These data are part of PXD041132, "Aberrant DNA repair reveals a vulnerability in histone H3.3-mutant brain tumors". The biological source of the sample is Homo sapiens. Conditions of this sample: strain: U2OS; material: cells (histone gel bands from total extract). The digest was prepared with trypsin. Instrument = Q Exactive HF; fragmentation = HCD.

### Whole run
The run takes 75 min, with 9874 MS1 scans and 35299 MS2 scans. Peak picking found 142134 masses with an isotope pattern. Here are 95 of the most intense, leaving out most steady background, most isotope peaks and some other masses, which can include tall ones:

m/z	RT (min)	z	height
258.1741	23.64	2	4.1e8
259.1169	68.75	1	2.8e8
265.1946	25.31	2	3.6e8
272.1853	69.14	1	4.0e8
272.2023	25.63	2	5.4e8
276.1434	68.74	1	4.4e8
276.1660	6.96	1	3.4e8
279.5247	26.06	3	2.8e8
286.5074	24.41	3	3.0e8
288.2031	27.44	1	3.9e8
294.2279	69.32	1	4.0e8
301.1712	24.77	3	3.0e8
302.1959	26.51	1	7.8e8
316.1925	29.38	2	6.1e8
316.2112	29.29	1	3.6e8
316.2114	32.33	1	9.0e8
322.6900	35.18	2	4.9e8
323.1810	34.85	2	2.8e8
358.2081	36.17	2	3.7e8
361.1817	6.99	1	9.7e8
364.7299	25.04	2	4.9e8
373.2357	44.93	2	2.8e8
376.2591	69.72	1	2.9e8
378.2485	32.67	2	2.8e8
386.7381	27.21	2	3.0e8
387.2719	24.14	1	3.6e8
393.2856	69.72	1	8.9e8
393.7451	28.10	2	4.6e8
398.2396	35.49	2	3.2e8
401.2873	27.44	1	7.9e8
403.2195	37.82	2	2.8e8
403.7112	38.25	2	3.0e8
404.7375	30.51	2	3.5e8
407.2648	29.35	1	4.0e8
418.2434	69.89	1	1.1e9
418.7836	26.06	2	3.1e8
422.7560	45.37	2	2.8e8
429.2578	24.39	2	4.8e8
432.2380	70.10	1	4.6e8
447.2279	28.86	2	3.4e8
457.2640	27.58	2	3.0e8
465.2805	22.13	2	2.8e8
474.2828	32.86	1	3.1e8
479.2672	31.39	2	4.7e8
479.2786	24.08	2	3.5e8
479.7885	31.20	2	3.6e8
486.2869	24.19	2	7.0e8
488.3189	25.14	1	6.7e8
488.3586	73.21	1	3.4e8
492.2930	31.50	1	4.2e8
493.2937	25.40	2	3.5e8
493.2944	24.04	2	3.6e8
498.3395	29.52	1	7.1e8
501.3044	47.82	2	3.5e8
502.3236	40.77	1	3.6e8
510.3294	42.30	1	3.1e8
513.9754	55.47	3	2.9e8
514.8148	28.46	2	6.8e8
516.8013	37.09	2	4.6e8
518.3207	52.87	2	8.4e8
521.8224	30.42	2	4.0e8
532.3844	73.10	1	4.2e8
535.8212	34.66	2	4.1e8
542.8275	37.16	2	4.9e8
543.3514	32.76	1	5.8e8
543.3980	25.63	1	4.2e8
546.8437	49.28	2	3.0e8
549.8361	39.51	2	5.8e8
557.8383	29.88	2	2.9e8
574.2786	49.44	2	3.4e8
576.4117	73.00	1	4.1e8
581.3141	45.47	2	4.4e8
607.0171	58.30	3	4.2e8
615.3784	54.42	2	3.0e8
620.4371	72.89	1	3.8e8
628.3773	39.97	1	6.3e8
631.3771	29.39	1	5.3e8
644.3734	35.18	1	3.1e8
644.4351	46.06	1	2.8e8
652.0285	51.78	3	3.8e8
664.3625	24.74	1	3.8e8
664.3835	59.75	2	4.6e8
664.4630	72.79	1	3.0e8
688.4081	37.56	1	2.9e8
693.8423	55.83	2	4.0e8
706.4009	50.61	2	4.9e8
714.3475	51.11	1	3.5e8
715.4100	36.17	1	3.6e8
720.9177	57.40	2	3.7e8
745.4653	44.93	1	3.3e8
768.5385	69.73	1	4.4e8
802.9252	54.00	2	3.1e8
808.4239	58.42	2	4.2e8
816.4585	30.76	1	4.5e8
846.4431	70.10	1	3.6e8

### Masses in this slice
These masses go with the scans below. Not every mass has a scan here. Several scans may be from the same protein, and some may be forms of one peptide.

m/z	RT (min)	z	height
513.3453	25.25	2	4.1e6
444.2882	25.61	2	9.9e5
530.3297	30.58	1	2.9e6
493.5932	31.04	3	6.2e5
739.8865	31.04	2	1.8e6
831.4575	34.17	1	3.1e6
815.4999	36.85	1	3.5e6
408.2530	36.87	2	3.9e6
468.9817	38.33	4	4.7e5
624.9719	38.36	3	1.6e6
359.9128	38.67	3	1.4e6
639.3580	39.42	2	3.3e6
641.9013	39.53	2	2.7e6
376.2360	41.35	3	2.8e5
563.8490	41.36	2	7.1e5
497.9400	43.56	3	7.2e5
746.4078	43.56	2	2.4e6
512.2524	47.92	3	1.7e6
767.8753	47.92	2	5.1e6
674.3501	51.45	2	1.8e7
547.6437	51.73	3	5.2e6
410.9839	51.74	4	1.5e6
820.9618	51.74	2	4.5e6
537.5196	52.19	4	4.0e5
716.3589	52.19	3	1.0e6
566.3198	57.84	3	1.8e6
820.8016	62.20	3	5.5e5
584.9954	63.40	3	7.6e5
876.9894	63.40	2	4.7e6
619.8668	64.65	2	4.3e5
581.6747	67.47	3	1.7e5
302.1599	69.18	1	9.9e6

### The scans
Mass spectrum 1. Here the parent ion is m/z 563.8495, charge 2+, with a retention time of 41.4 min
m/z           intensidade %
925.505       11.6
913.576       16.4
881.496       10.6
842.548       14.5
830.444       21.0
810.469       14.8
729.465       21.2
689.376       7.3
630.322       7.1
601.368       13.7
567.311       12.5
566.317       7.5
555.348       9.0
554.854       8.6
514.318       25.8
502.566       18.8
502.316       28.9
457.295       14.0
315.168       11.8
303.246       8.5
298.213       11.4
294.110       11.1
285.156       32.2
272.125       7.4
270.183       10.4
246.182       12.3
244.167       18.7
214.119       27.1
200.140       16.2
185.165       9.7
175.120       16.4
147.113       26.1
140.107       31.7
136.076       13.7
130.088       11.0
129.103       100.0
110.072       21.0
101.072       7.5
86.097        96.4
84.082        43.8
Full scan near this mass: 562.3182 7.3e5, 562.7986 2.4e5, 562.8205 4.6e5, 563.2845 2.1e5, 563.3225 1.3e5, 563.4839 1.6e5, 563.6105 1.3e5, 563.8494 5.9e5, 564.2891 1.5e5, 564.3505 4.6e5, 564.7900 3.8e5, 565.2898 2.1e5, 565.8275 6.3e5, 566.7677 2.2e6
Assignment: VNALKNLQVK
Probability: 99%
Competing matches: none
Peaks accounted for:
84.082,K-NH3 immonium
86.097,L/I immonium
101.072,Q immonium
129.103,y1-H2O
130.088,y1-NH3
147.113,y1
214.119,b2
246.182,y2
285.156,b3
457.295,y8++
514.318,y9++
601.368,y5
729.465,y6
842.548,y7

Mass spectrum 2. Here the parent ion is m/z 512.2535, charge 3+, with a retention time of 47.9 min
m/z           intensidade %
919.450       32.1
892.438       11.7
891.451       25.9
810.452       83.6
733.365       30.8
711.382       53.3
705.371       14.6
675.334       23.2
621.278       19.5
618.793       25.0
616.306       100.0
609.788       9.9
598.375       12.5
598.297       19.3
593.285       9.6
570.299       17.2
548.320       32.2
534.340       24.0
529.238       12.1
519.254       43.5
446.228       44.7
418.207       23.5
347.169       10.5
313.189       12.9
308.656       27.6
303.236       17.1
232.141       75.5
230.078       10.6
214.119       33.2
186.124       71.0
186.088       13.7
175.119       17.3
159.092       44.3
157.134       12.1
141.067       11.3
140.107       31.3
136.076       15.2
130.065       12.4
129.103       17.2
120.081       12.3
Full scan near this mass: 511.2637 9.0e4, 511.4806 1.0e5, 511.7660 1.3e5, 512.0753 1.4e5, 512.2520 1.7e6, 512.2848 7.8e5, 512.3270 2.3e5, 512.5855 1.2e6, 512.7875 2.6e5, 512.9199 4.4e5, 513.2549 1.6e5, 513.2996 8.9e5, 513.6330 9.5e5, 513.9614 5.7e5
Assignment: GGAIDRYWPTADGR
Probability: 99%
Competing matches: none
Peaks accounted for:
136.076,Y immonium
159.092,W immonium
175.119,y1
186.088,b3
232.141,y2
308.656,y6++
347.169,y3
418.207,y4
519.254,y5
570.299,b6
598.297,y6-H2O
609.788,y10-H2O++
616.306,y6
618.793,y10++
621.278,int. DRYW
675.334,y11++
705.371,a7
733.365,b7
891.451,a8
919.450,b8
Likely also present: NVVYPLYR/2 at m/z 512.28, with b2 214.119, b3 313.189, y4 548.320, y5 711.382, y6 810.452

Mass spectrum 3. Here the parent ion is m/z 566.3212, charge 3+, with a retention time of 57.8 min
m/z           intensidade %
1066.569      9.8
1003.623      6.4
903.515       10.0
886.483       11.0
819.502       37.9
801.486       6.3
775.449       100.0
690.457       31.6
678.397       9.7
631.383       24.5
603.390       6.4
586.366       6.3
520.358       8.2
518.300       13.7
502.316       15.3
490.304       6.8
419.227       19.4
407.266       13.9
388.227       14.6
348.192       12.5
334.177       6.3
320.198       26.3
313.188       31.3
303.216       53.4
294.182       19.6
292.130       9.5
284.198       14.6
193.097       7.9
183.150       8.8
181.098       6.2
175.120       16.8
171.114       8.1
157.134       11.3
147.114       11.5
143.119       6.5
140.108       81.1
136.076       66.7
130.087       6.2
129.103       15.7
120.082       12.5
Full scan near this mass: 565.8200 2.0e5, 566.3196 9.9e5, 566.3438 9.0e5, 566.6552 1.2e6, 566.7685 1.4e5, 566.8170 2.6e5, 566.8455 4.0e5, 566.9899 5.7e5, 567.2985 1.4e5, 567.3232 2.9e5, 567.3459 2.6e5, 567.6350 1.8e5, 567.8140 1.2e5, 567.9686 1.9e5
Assignment: K[Propionyl]YAVLYQPLFDKR
Probability: 80%
Competing matches: [Propionyl]-KYAVLYQPLFDKR (5%)
Peaks accounted for, assuming the first:
120.082,F immonium
136.076,Y immonium
143.119,int. AV-CO
157.134,a1
171.114,int. AV
175.120,y1
284.198,int. AVL
292.130,int. YQ
303.216,y2
320.198,a2
334.177,int. YAV
348.192,b2
388.227,y6++
419.227,b3
490.304,a4
518.300,b4
603.390,a5
631.383,b5
678.397,y5
775.449,y6
886.483,y7-NH3
903.515,y7
1066.569,y8

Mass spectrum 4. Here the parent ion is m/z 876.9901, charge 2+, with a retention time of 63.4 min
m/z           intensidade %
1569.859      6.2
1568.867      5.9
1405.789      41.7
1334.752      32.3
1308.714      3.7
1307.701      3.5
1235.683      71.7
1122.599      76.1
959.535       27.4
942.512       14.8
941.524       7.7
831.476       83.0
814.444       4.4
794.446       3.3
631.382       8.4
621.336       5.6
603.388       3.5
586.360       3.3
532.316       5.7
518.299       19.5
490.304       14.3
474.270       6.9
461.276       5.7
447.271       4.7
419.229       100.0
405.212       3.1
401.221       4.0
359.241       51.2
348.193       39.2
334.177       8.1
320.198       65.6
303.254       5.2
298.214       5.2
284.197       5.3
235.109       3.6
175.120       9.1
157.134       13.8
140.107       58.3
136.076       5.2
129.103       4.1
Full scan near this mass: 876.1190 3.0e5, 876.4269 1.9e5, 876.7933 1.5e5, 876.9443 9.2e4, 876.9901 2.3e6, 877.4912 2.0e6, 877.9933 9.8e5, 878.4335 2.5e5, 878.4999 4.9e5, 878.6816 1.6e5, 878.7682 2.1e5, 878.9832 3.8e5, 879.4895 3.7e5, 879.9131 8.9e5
Assignment: K[Propionyl]YAVLYQPLFDK[Propionyl]R
Probability: 90%
Competing matches: none
Peaks accounted for:
136.076,Y immonium
157.134,a1
175.120,y1
235.109,int. YA
284.197,int. AVL
320.198,a2
334.177,int. YAV
348.193,b2
359.241,y2
401.221,b3-H2O
405.212,int. LYQ
419.229,b3
474.270,y3
490.304,a4
518.299,b4
603.388,a5
621.336,y4
631.382,b5
794.446,b6
814.444,y6-NH3
831.476,y6
941.524,y7-H2O
942.512,y7-NH3
959.535,y7
1122.599,y8
1235.683,y9
1334.752,y10
1405.789,y11

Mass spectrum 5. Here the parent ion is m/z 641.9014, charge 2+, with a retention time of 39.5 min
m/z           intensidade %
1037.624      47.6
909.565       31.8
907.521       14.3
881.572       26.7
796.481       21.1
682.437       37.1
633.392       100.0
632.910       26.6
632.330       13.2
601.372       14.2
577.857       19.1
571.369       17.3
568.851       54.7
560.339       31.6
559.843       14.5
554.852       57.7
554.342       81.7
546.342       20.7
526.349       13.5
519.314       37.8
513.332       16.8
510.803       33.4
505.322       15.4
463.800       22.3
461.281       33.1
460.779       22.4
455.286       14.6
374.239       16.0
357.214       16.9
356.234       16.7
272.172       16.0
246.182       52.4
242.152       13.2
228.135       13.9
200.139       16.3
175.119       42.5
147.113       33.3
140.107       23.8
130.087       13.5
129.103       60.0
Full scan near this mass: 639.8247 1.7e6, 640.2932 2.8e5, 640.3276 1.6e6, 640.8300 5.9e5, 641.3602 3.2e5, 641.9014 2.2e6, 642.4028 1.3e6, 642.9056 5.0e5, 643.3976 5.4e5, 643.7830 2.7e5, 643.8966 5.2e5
Compared with scan 1, this peptide measures about 156.10 Da heavier. Shared peaks include scan 1's y1, y2 and y5.
Assignment: RVNALKNLQVK
Probability: 99%
Competing matches: none
Peaks accounted for:
129.103,y1-H2O
130.087,y1-NH3
147.113,y1
200.139,int. NL-CO
228.135,int. NL
242.152,int. LQ
246.182,y2
357.214,y3-NH3
374.239,y3
455.286,b8++
510.803,b9-NH3++
519.314,b9++
526.349,a5
554.342,b5
559.843,b10-H2O++
560.339,b10-NH3++
568.851,b10++
601.372,y5
633.392,p-NH3++
682.437,b6
796.481,b7
881.572,a8
909.565,b8
1037.624,b9

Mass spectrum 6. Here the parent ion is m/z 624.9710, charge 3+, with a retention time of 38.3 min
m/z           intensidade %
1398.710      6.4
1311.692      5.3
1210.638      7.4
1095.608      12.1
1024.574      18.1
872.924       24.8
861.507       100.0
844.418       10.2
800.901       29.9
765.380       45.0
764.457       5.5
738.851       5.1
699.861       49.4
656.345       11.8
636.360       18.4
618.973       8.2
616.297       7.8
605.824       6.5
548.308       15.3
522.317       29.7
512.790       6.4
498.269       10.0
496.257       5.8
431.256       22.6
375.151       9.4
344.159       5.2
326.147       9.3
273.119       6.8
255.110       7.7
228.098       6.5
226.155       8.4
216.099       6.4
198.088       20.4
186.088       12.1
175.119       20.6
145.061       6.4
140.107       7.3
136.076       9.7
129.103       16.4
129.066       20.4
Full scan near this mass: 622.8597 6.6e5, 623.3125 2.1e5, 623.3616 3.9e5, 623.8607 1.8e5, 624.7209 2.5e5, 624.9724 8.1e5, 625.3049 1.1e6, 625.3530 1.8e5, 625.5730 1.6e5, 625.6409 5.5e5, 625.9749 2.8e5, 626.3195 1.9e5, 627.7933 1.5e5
Assignment: GAGSAMSTDAYPKNPHLR
Probability: 99%
Competing matches: none
Peaks accounted for:
129.066,b2
136.076,Y immonium
145.061,int. GS
175.119,y1
186.088,b3
198.088,int. AGS-H2O
216.099,int. AGS
226.155,int. PK
255.110,b4-H2O
273.119,b4
326.147,b5-H2O
344.159,b5
375.151,int. STDA
431.256,y7++
512.790,y8++
522.317,y4
548.308,y9++
605.824,y10++
618.973,p-H2O+++
636.360,y5
656.345,y11++
699.861,y12++
764.457,y6
765.380,y13++
800.901,y14++
844.418,y15++
861.507,y7
872.924,y16++
1024.574,y8
1095.608,y9
1210.638,y10
1311.692,y11
1398.710,y12

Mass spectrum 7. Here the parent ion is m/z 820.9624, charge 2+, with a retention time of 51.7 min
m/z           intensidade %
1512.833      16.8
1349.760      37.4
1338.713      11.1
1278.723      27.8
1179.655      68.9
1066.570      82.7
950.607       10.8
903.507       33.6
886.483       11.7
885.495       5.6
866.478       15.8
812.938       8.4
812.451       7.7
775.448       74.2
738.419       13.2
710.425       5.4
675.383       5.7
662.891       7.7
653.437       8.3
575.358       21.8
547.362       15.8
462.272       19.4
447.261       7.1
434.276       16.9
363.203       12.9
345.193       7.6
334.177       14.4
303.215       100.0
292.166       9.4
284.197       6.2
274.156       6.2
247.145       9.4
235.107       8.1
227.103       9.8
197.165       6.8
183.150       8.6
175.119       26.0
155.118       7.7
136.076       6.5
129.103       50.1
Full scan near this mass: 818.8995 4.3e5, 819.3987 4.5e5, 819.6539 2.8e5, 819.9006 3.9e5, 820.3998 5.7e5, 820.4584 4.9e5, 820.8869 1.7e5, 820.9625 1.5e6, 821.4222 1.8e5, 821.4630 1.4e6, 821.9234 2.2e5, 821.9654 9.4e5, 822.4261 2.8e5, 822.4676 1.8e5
Assignment: KYAVLYQPLFDKR
Probability: 99%
Competing matches: none
Peaks accounted for:
136.076,Y immonium
175.119,y1
235.107,int. YA
274.156,b2-H2O
284.197,int. AVL
292.166,b2
303.215,y2
334.177,int. YAV
345.193,b3-H2O
363.203,b3
434.276,a4
447.261,int. YAVL
462.272,b4
547.362,a5
575.358,b5
675.383,y11++
710.425,a6
738.419,b6
775.448,y6
812.451,p-NH3++
866.478,b7
885.495,y7-H2O
886.483,y7-NH3
903.507,y7
1066.570,y8
1179.655,y9
1278.723,y10
1338.713,b11
1349.760,y11
1512.833,y12

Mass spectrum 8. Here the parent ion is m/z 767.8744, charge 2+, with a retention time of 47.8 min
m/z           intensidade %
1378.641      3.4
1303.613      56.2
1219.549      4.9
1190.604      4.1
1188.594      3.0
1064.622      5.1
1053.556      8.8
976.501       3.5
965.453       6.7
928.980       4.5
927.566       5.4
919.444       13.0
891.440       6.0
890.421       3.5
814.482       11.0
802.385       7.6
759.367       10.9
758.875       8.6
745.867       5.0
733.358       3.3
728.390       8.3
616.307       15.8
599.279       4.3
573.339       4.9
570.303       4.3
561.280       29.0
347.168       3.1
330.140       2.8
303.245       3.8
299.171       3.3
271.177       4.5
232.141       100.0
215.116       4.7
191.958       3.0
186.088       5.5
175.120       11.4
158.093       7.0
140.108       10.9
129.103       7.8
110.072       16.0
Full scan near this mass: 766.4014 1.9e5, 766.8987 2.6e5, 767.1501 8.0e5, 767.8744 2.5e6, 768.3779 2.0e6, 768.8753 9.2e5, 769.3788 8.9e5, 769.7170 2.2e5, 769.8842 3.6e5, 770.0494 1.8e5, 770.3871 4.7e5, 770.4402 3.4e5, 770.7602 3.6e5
Same neutral mass as scan 2, at another charge and at about the same time. The peaks in common include scan 2's b3, b6, b7, b8, y1, y2, y3 and y6.
Assignment: GGAIDRYWPTADGR
Probability: 99%
Competing matches: none
Peaks accounted for:
158.093,a3
175.120,y1
186.088,b3
215.116,y2-NH3
232.141,y2
271.177,a4
299.171,b4
330.140,y3-NH3
347.168,y3
561.280,y9++
570.303,b6
599.279,y6-NH3
616.307,y6
733.358,b7
758.875,p-H2O++
759.367,p-NH3++
802.385,y7
919.444,b8
965.453,y8
1188.594,b11
1219.549,y10-NH3
1303.613,b12

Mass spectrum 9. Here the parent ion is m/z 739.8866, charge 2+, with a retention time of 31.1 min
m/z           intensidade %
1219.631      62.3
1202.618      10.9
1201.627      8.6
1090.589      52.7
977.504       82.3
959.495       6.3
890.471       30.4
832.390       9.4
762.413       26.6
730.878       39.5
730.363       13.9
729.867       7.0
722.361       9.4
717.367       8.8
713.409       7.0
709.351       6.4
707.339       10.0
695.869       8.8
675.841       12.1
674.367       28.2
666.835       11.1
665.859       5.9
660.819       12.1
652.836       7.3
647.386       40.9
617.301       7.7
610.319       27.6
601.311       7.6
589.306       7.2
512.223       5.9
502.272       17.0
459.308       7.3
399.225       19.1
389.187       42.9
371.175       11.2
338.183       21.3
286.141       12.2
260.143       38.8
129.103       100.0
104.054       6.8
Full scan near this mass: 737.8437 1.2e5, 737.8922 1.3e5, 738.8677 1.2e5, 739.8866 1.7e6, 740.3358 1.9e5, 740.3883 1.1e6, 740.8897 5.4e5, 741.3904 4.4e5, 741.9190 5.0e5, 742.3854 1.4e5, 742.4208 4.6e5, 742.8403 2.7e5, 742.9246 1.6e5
Assignment: MKELSQDSTGRVK
Probability: 99%
Competing matches: none
Peaks accounted for:
104.054,M immonium
129.103,y1-H2O
260.143,b2
371.175,b3-H2O
389.187,b3
459.308,y4
502.272,b4
589.306,b5
601.311,y11-H2O++
610.319,y11++
617.301,b11++
647.386,y6
665.859,y12-NH3++
666.835,b12++
674.367,y12++
717.367,b6
730.878,p-H2O++
762.413,y7
832.390,b7
890.471,y8
959.495,y9-H2O
977.504,y9
1090.589,y10
1201.627,y11-H2O
1219.631,y11

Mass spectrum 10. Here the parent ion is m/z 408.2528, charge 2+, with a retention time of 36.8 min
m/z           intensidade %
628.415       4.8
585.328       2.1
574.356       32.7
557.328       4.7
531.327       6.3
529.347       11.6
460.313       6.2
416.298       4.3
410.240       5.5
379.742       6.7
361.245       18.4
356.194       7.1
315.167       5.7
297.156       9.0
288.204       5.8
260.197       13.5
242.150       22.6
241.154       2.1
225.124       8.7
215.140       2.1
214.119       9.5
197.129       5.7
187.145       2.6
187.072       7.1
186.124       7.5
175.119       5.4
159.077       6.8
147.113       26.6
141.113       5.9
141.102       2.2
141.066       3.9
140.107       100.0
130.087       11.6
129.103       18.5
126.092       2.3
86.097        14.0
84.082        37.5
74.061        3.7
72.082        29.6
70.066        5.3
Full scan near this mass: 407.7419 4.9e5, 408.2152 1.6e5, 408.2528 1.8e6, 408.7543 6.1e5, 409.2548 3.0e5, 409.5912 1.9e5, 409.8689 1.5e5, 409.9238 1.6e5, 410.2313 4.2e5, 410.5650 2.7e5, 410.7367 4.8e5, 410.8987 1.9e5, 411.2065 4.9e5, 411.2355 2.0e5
Assignment: GK[Propionyl]NVTLK
Probability: 90%
Competing matches: none
Peaks accounted for:
72.082,V immonium
74.061,T immonium
84.082,K-NH3 immonium
86.097,L/I immonium
129.103,y1-H2O
130.087,y1-NH3
147.113,y1
186.124,int. NV-CO
187.145,int. TL-CO
197.129,int. TL-H2O
214.119,int. NV
215.140,int. TL
225.124,b2-NH3
242.150,b2
260.197,y2
297.156,int. NVT-H2O
315.167,int. NVT
356.194,b3
361.245,y3
379.742,y6++
460.313,y4
557.328,y5-NH3
574.356,y5

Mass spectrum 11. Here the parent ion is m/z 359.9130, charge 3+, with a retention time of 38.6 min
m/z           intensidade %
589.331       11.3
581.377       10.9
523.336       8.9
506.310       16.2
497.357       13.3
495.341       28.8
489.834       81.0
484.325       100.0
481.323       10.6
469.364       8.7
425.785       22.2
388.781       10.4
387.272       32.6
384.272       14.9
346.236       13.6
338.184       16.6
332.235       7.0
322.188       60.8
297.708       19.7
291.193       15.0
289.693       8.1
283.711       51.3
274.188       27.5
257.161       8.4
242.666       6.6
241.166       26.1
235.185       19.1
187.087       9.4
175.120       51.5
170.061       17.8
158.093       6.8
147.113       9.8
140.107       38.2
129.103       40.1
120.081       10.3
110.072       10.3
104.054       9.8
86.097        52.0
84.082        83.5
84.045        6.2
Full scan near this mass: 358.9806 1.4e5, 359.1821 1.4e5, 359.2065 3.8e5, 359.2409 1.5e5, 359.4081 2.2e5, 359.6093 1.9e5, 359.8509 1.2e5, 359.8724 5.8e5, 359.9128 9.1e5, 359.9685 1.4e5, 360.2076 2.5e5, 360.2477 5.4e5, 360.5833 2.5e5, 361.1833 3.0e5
Assignment: VKRLPPIVR
Probability: 99%
Competing matches: none
Peaks accounted for:
84.082,K-NH3 immonium
86.097,L/I immonium
158.093,y1-NH3
175.120,y1
242.666,y4++
257.161,y2-NH3
274.188,y2
291.193,y5++
297.708,b5++
346.236,b6++
384.272,b3
387.272,y3
425.785,y7++
469.364,a4
481.323,y8-NH3++
484.325,y4
489.834,y8++
495.341,int. KRLP
497.357,b4
581.377,y5

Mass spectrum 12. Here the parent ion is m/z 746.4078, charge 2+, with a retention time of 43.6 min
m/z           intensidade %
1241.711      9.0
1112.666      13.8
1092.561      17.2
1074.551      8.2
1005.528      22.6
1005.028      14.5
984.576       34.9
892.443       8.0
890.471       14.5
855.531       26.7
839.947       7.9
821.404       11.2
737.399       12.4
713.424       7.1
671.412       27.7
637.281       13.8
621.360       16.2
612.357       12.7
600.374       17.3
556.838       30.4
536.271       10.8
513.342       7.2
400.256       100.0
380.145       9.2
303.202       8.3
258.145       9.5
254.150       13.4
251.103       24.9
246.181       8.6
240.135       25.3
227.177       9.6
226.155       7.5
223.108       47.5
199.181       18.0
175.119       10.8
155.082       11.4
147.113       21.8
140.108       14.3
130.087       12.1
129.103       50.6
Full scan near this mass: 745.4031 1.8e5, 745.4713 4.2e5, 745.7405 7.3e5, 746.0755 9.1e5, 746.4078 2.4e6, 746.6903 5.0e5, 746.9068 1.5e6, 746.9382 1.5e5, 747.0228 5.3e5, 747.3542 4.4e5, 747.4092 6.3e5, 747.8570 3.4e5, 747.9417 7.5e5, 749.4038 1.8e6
Assignment: SYEKEK[Propionyl]ASLPGVK
Probability: 90%
Competing matches: none
Peaks accounted for:
129.103,y1-H2O
130.087,y1-NH3
147.113,y1
155.082,int. PG
223.108,a2
240.135,int. EK-H2O
246.181,y2
251.103,b2
254.150,int. PGV
258.145,int. EK
303.202,y3
380.145,b3
400.256,y4
513.342,y5
556.838,y10++
600.374,y6
612.357,y11-H2O++
621.360,y11++
637.281,b5
671.412,y7
737.399,p-H2O++
821.404,b6
855.531,y8
892.443,b7
984.576,y9
1074.551,b9-H2O
1092.561,b9
1112.666,y10
1241.711,y11

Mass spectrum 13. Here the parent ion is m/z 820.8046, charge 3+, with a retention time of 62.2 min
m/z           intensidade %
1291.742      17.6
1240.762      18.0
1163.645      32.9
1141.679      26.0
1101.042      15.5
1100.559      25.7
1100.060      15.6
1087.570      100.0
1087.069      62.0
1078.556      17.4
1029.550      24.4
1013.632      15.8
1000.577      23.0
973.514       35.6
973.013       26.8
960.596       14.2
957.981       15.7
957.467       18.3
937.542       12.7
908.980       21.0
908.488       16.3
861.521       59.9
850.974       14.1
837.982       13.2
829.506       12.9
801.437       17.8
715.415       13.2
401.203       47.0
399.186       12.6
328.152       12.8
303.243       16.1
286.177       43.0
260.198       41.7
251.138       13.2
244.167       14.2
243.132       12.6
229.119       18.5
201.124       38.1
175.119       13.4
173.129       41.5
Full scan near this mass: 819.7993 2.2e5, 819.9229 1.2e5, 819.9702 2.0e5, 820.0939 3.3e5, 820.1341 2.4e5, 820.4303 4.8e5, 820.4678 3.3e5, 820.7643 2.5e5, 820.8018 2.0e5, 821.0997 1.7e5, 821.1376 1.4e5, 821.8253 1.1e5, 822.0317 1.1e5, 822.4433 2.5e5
Assignment: SIQADGLVWGSSK[Propionyl]LVPVGYGIKK at M+2
Probability: 40%
Competing matches: none
Peaks accounted for:
173.129,a2
201.124,b2
837.982,y15++
861.521,y8
960.596,y9
1240.762,y11-NH3

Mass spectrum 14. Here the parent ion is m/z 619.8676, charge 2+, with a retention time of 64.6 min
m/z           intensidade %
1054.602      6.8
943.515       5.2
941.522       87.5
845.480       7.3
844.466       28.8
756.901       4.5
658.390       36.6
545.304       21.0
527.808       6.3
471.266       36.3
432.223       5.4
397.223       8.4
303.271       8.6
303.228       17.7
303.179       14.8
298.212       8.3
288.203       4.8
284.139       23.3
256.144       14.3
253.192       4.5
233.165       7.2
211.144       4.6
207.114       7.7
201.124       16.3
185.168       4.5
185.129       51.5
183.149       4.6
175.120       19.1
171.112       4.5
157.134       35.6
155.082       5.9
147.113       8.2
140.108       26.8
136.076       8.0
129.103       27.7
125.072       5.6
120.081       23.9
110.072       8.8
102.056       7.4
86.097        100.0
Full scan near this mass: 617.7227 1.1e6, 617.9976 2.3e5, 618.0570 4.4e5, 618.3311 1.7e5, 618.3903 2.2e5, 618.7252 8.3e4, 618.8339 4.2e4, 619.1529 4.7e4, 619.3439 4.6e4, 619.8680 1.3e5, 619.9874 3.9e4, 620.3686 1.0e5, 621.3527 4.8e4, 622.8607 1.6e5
Assignment: ALLPWLLEQR
Probability: 99%
Competing matches: none
Peaks accounted for:
86.097,L/I immonium
102.056,E immonium
157.134,a2
175.120,y1
183.149,int. LP-CO
185.129,b2
211.144,int. LP
256.144,int. PW-CO
284.139,int. PW
298.212,b3
303.179,y2
397.223,int. LPW
432.223,y3
471.266,y7++
527.808,y8++
545.304,y4
658.390,y5
844.466,y6
941.522,y7
1054.602,y8

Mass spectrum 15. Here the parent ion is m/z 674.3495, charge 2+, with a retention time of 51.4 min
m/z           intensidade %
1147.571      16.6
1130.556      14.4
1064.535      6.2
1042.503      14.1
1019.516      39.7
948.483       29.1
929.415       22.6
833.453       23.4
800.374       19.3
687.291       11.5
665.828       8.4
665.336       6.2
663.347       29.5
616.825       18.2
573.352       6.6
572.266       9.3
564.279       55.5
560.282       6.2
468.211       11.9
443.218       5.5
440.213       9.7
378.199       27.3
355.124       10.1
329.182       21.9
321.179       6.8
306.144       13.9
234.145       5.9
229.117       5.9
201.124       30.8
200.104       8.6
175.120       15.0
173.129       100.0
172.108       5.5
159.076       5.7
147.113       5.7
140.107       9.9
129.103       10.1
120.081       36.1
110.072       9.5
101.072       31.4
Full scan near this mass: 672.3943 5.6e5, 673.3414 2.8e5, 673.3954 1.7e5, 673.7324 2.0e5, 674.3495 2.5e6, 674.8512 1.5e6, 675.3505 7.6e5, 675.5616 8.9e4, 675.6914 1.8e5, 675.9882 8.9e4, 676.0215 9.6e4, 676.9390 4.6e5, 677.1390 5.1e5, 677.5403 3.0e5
Assignment: SIQADGLVWGSSK
Probability: 99%
Competing matches: none
Peaks accounted for:
101.072,Q immonium
129.103,y1-H2O
147.113,y1
172.108,int. QA-CO
173.129,a2
200.104,int. QA
201.124,b2
234.145,y2
321.179,y3
329.182,b3
378.199,y4
564.279,y5
572.266,b6
663.347,y6
833.453,y8
948.483,y9
1019.516,y10
1130.556,y11-NH3
1147.571,y11

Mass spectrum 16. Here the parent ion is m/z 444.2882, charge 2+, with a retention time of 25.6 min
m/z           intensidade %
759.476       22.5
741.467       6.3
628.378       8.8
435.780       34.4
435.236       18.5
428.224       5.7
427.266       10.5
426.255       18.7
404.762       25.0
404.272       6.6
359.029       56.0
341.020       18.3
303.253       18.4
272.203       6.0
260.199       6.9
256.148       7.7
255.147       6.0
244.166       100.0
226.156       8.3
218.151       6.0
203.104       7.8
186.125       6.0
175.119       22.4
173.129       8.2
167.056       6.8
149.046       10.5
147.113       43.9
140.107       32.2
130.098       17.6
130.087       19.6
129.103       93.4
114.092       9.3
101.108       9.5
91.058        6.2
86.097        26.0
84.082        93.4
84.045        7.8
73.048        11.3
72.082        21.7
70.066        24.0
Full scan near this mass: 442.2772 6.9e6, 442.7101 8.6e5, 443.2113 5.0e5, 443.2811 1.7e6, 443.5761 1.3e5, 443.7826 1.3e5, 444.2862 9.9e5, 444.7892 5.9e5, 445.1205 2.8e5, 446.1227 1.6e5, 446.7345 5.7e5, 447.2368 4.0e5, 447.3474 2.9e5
Assignment: KGKNVTLK
Probability: 99%
Competing matches: none
Peaks accounted for:
72.082,V immonium
84.082,K-NH3 immonium
86.097,L/I immonium
101.108,a1
129.103,y1-H2O
130.087,y1-NH3
147.113,y1
186.125,b2
260.199,y2
435.780,p-NH3++
628.378,b6
741.467,b7
759.476,y7

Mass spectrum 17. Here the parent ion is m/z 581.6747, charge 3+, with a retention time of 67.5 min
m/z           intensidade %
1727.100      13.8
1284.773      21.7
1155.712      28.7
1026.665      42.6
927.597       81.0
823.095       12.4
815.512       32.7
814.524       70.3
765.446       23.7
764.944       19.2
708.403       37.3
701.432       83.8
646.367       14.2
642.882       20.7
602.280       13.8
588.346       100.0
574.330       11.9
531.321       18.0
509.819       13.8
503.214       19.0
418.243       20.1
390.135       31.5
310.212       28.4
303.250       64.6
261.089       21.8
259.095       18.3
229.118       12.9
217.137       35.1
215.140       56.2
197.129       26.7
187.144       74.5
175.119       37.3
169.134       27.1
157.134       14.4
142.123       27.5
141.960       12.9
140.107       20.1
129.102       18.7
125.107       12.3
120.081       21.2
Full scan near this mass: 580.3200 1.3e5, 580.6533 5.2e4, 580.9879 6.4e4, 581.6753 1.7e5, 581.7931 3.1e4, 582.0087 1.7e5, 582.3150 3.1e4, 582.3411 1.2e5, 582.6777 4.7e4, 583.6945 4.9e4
Assignment: LTLMEEVLLLGLKDR
Probability: 99%
Competing matches: none
Peaks accounted for:
175.119,y1
187.144,a2
197.129,b2-H2O
215.140,b2
229.118,int. EV
259.095,int. EE
261.089,int. ME
310.212,b3-H2O
390.135,int. MEE
418.243,y3
531.321,y4
588.346,y5
642.882,y11++
701.432,y6
708.403,y12++
764.944,y13++
765.446,y13++ isotope
814.524,y7
927.597,y8
1026.665,y9
1155.712,y10
1284.773,y11

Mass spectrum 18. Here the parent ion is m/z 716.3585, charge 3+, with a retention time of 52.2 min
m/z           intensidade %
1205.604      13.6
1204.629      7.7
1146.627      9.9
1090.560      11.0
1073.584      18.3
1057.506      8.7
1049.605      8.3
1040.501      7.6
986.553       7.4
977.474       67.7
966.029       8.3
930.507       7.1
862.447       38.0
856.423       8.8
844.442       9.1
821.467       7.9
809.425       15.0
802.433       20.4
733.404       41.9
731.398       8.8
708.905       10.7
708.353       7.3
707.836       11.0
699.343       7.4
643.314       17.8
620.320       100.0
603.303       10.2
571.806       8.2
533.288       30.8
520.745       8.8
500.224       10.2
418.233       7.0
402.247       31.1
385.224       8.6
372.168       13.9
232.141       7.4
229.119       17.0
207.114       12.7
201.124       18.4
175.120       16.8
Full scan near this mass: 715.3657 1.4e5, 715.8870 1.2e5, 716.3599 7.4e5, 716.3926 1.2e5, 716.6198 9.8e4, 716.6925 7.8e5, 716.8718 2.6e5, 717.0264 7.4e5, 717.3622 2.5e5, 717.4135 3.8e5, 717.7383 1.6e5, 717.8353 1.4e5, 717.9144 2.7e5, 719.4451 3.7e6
Assignment: AYHQKIDSNLDELSMGLGR
Probability: 99%
Competing matches: none
Peaks accounted for:
175.120,y1
201.124,int. LS
207.114,a2
229.119,int. ID
232.141,y2
372.168,b3
385.224,y4-NH3
402.247,y4
500.224,b4
520.745,b9-NH3++
533.288,y5
620.320,y6
643.314,b11++
707.836,b12++
733.404,y7
844.442,y8-H2O
862.447,y8
977.474,y9
1057.506,b9
1090.560,y10

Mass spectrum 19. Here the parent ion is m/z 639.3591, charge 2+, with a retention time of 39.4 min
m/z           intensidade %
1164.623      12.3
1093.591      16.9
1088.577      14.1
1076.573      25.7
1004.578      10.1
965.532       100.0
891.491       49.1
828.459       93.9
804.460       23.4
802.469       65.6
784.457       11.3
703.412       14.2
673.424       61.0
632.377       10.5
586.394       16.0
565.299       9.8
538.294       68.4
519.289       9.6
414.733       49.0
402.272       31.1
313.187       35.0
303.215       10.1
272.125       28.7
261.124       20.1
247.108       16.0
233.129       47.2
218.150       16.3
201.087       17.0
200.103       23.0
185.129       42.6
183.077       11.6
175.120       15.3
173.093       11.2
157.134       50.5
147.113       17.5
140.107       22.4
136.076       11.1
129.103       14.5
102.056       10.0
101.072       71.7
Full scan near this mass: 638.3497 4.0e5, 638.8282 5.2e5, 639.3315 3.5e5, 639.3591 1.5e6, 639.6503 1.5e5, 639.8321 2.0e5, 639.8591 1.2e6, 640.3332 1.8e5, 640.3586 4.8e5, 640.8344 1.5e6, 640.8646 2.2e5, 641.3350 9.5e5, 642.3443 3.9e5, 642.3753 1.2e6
Assignment: LAQYESK[Propionyl]K[Propionyl]AK
Probability: 90%
Competing matches: none
Peaks accounted for:
101.072,Q immonium
102.056,E immonium
129.103,y1-H2O
136.076,Y immonium
147.113,y1
157.134,a2
185.129,b2
200.103,int. AQ
218.150,y2
313.187,b3
402.272,y3
538.294,y8-H2O++
586.394,y4
673.424,y5
784.457,y6-H2O
802.469,y6
965.532,y7
1076.573,y8-NH3
1093.591,y8
1164.623,y9

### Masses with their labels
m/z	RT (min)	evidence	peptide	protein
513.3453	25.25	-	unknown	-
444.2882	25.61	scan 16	KGKNVTLK	NAP1L1
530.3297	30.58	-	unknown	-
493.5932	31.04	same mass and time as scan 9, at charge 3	MKELSQDSTGRVK	SMS
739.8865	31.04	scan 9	MKELSQDSTGRVK	SMS
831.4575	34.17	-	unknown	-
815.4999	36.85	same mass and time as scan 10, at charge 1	GK[Propionyl]NVTLK	NAP1L1 (or a close relative)
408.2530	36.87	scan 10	GK[Propionyl]NVTLK	NAP1L1 (or a close relative)
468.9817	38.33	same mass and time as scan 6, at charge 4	GAGSAMSTDAYPKNPHLR	SNAP29
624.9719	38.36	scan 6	GAGSAMSTDAYPKNPHLR	SNAP29
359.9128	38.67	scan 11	VKRLPPIVR	SMS
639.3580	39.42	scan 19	LAQYESK[Propionyl]K[Propionyl]AK	EEF1B2
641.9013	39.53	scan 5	RVNALKNLQVK	NAP1L1
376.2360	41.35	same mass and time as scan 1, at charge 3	VNALKNLQVK	NAP1L1
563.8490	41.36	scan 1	VNALKNLQVK	NAP1L1
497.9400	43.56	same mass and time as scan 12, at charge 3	SYEKEK[Propionyl]ASLPGVK	EEF1B2
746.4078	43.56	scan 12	SYEKEK[Propionyl]ASLPGVK	EEF1B2
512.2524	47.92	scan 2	GGAIDRYWPTADGR	SMS
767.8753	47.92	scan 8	GGAIDRYWPTADGR	SMS
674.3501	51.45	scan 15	SIQADGLVWGSSK	EEF1B2
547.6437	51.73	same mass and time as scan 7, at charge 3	KYAVLYQPLFDKR	NAP1L1
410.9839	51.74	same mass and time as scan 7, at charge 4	KYAVLYQPLFDKR	NAP1L1
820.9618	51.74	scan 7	KYAVLYQPLFDKR	NAP1L1
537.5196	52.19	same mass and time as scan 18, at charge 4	AYHQKIDSNLDELSMGLGR	SNAP29
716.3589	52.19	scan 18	AYHQKIDSNLDELSMGLGR	SNAP29
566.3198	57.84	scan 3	K[Propionyl]YAVLYQPLFDKR (site uncertain)	NAP1L1
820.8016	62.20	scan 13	SIQADGLVWGSSK[Propionyl]LVPVGYGIKK at M+2 (only a guess)	EEF1B2, if the peptide is right
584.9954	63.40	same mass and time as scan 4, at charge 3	K[Propionyl]YAVLYQPLFDK[Propionyl]R	NAP1L1
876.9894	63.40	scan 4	K[Propionyl]YAVLYQPLFDK[Propionyl]R	NAP1L1
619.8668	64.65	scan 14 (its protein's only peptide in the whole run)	ALLPWLLEQR	TRMT2A (rests on one peptide)
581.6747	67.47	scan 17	LTLMEEVLLLGLKDR	GOLPH3
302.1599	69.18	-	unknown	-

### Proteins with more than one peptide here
- Scans 1, 3, 4, 5, 7, 10 and 16: 5 peptides of Nucleosome assembly protein 1-like 1 (NAP1L1, P55209). These scans cover residues 77-87, 105-117 and 264-271 of its 391 residues. 1 of the peptides could also come from a close relative.
- Scans 2, 8, 9 and 11: 3 peptides of Spermine synthase (SMS, P52788). These scans cover residues 97-130 of its 366 residues.
- Scans 6 and 18: 2 peptides of Synaptosomal-associated protein 29 (SNAP29, O95721). These scans cover residues 179-215 of its 258 residues.
- Scans 12, 15 and 19: 3 peptides of Elongation factor 1-beta (EEF1B2, P24534). These scans cover residues 61-73, 123-132 and 164-176 of its 225 residues. Scan 13 may belong here too.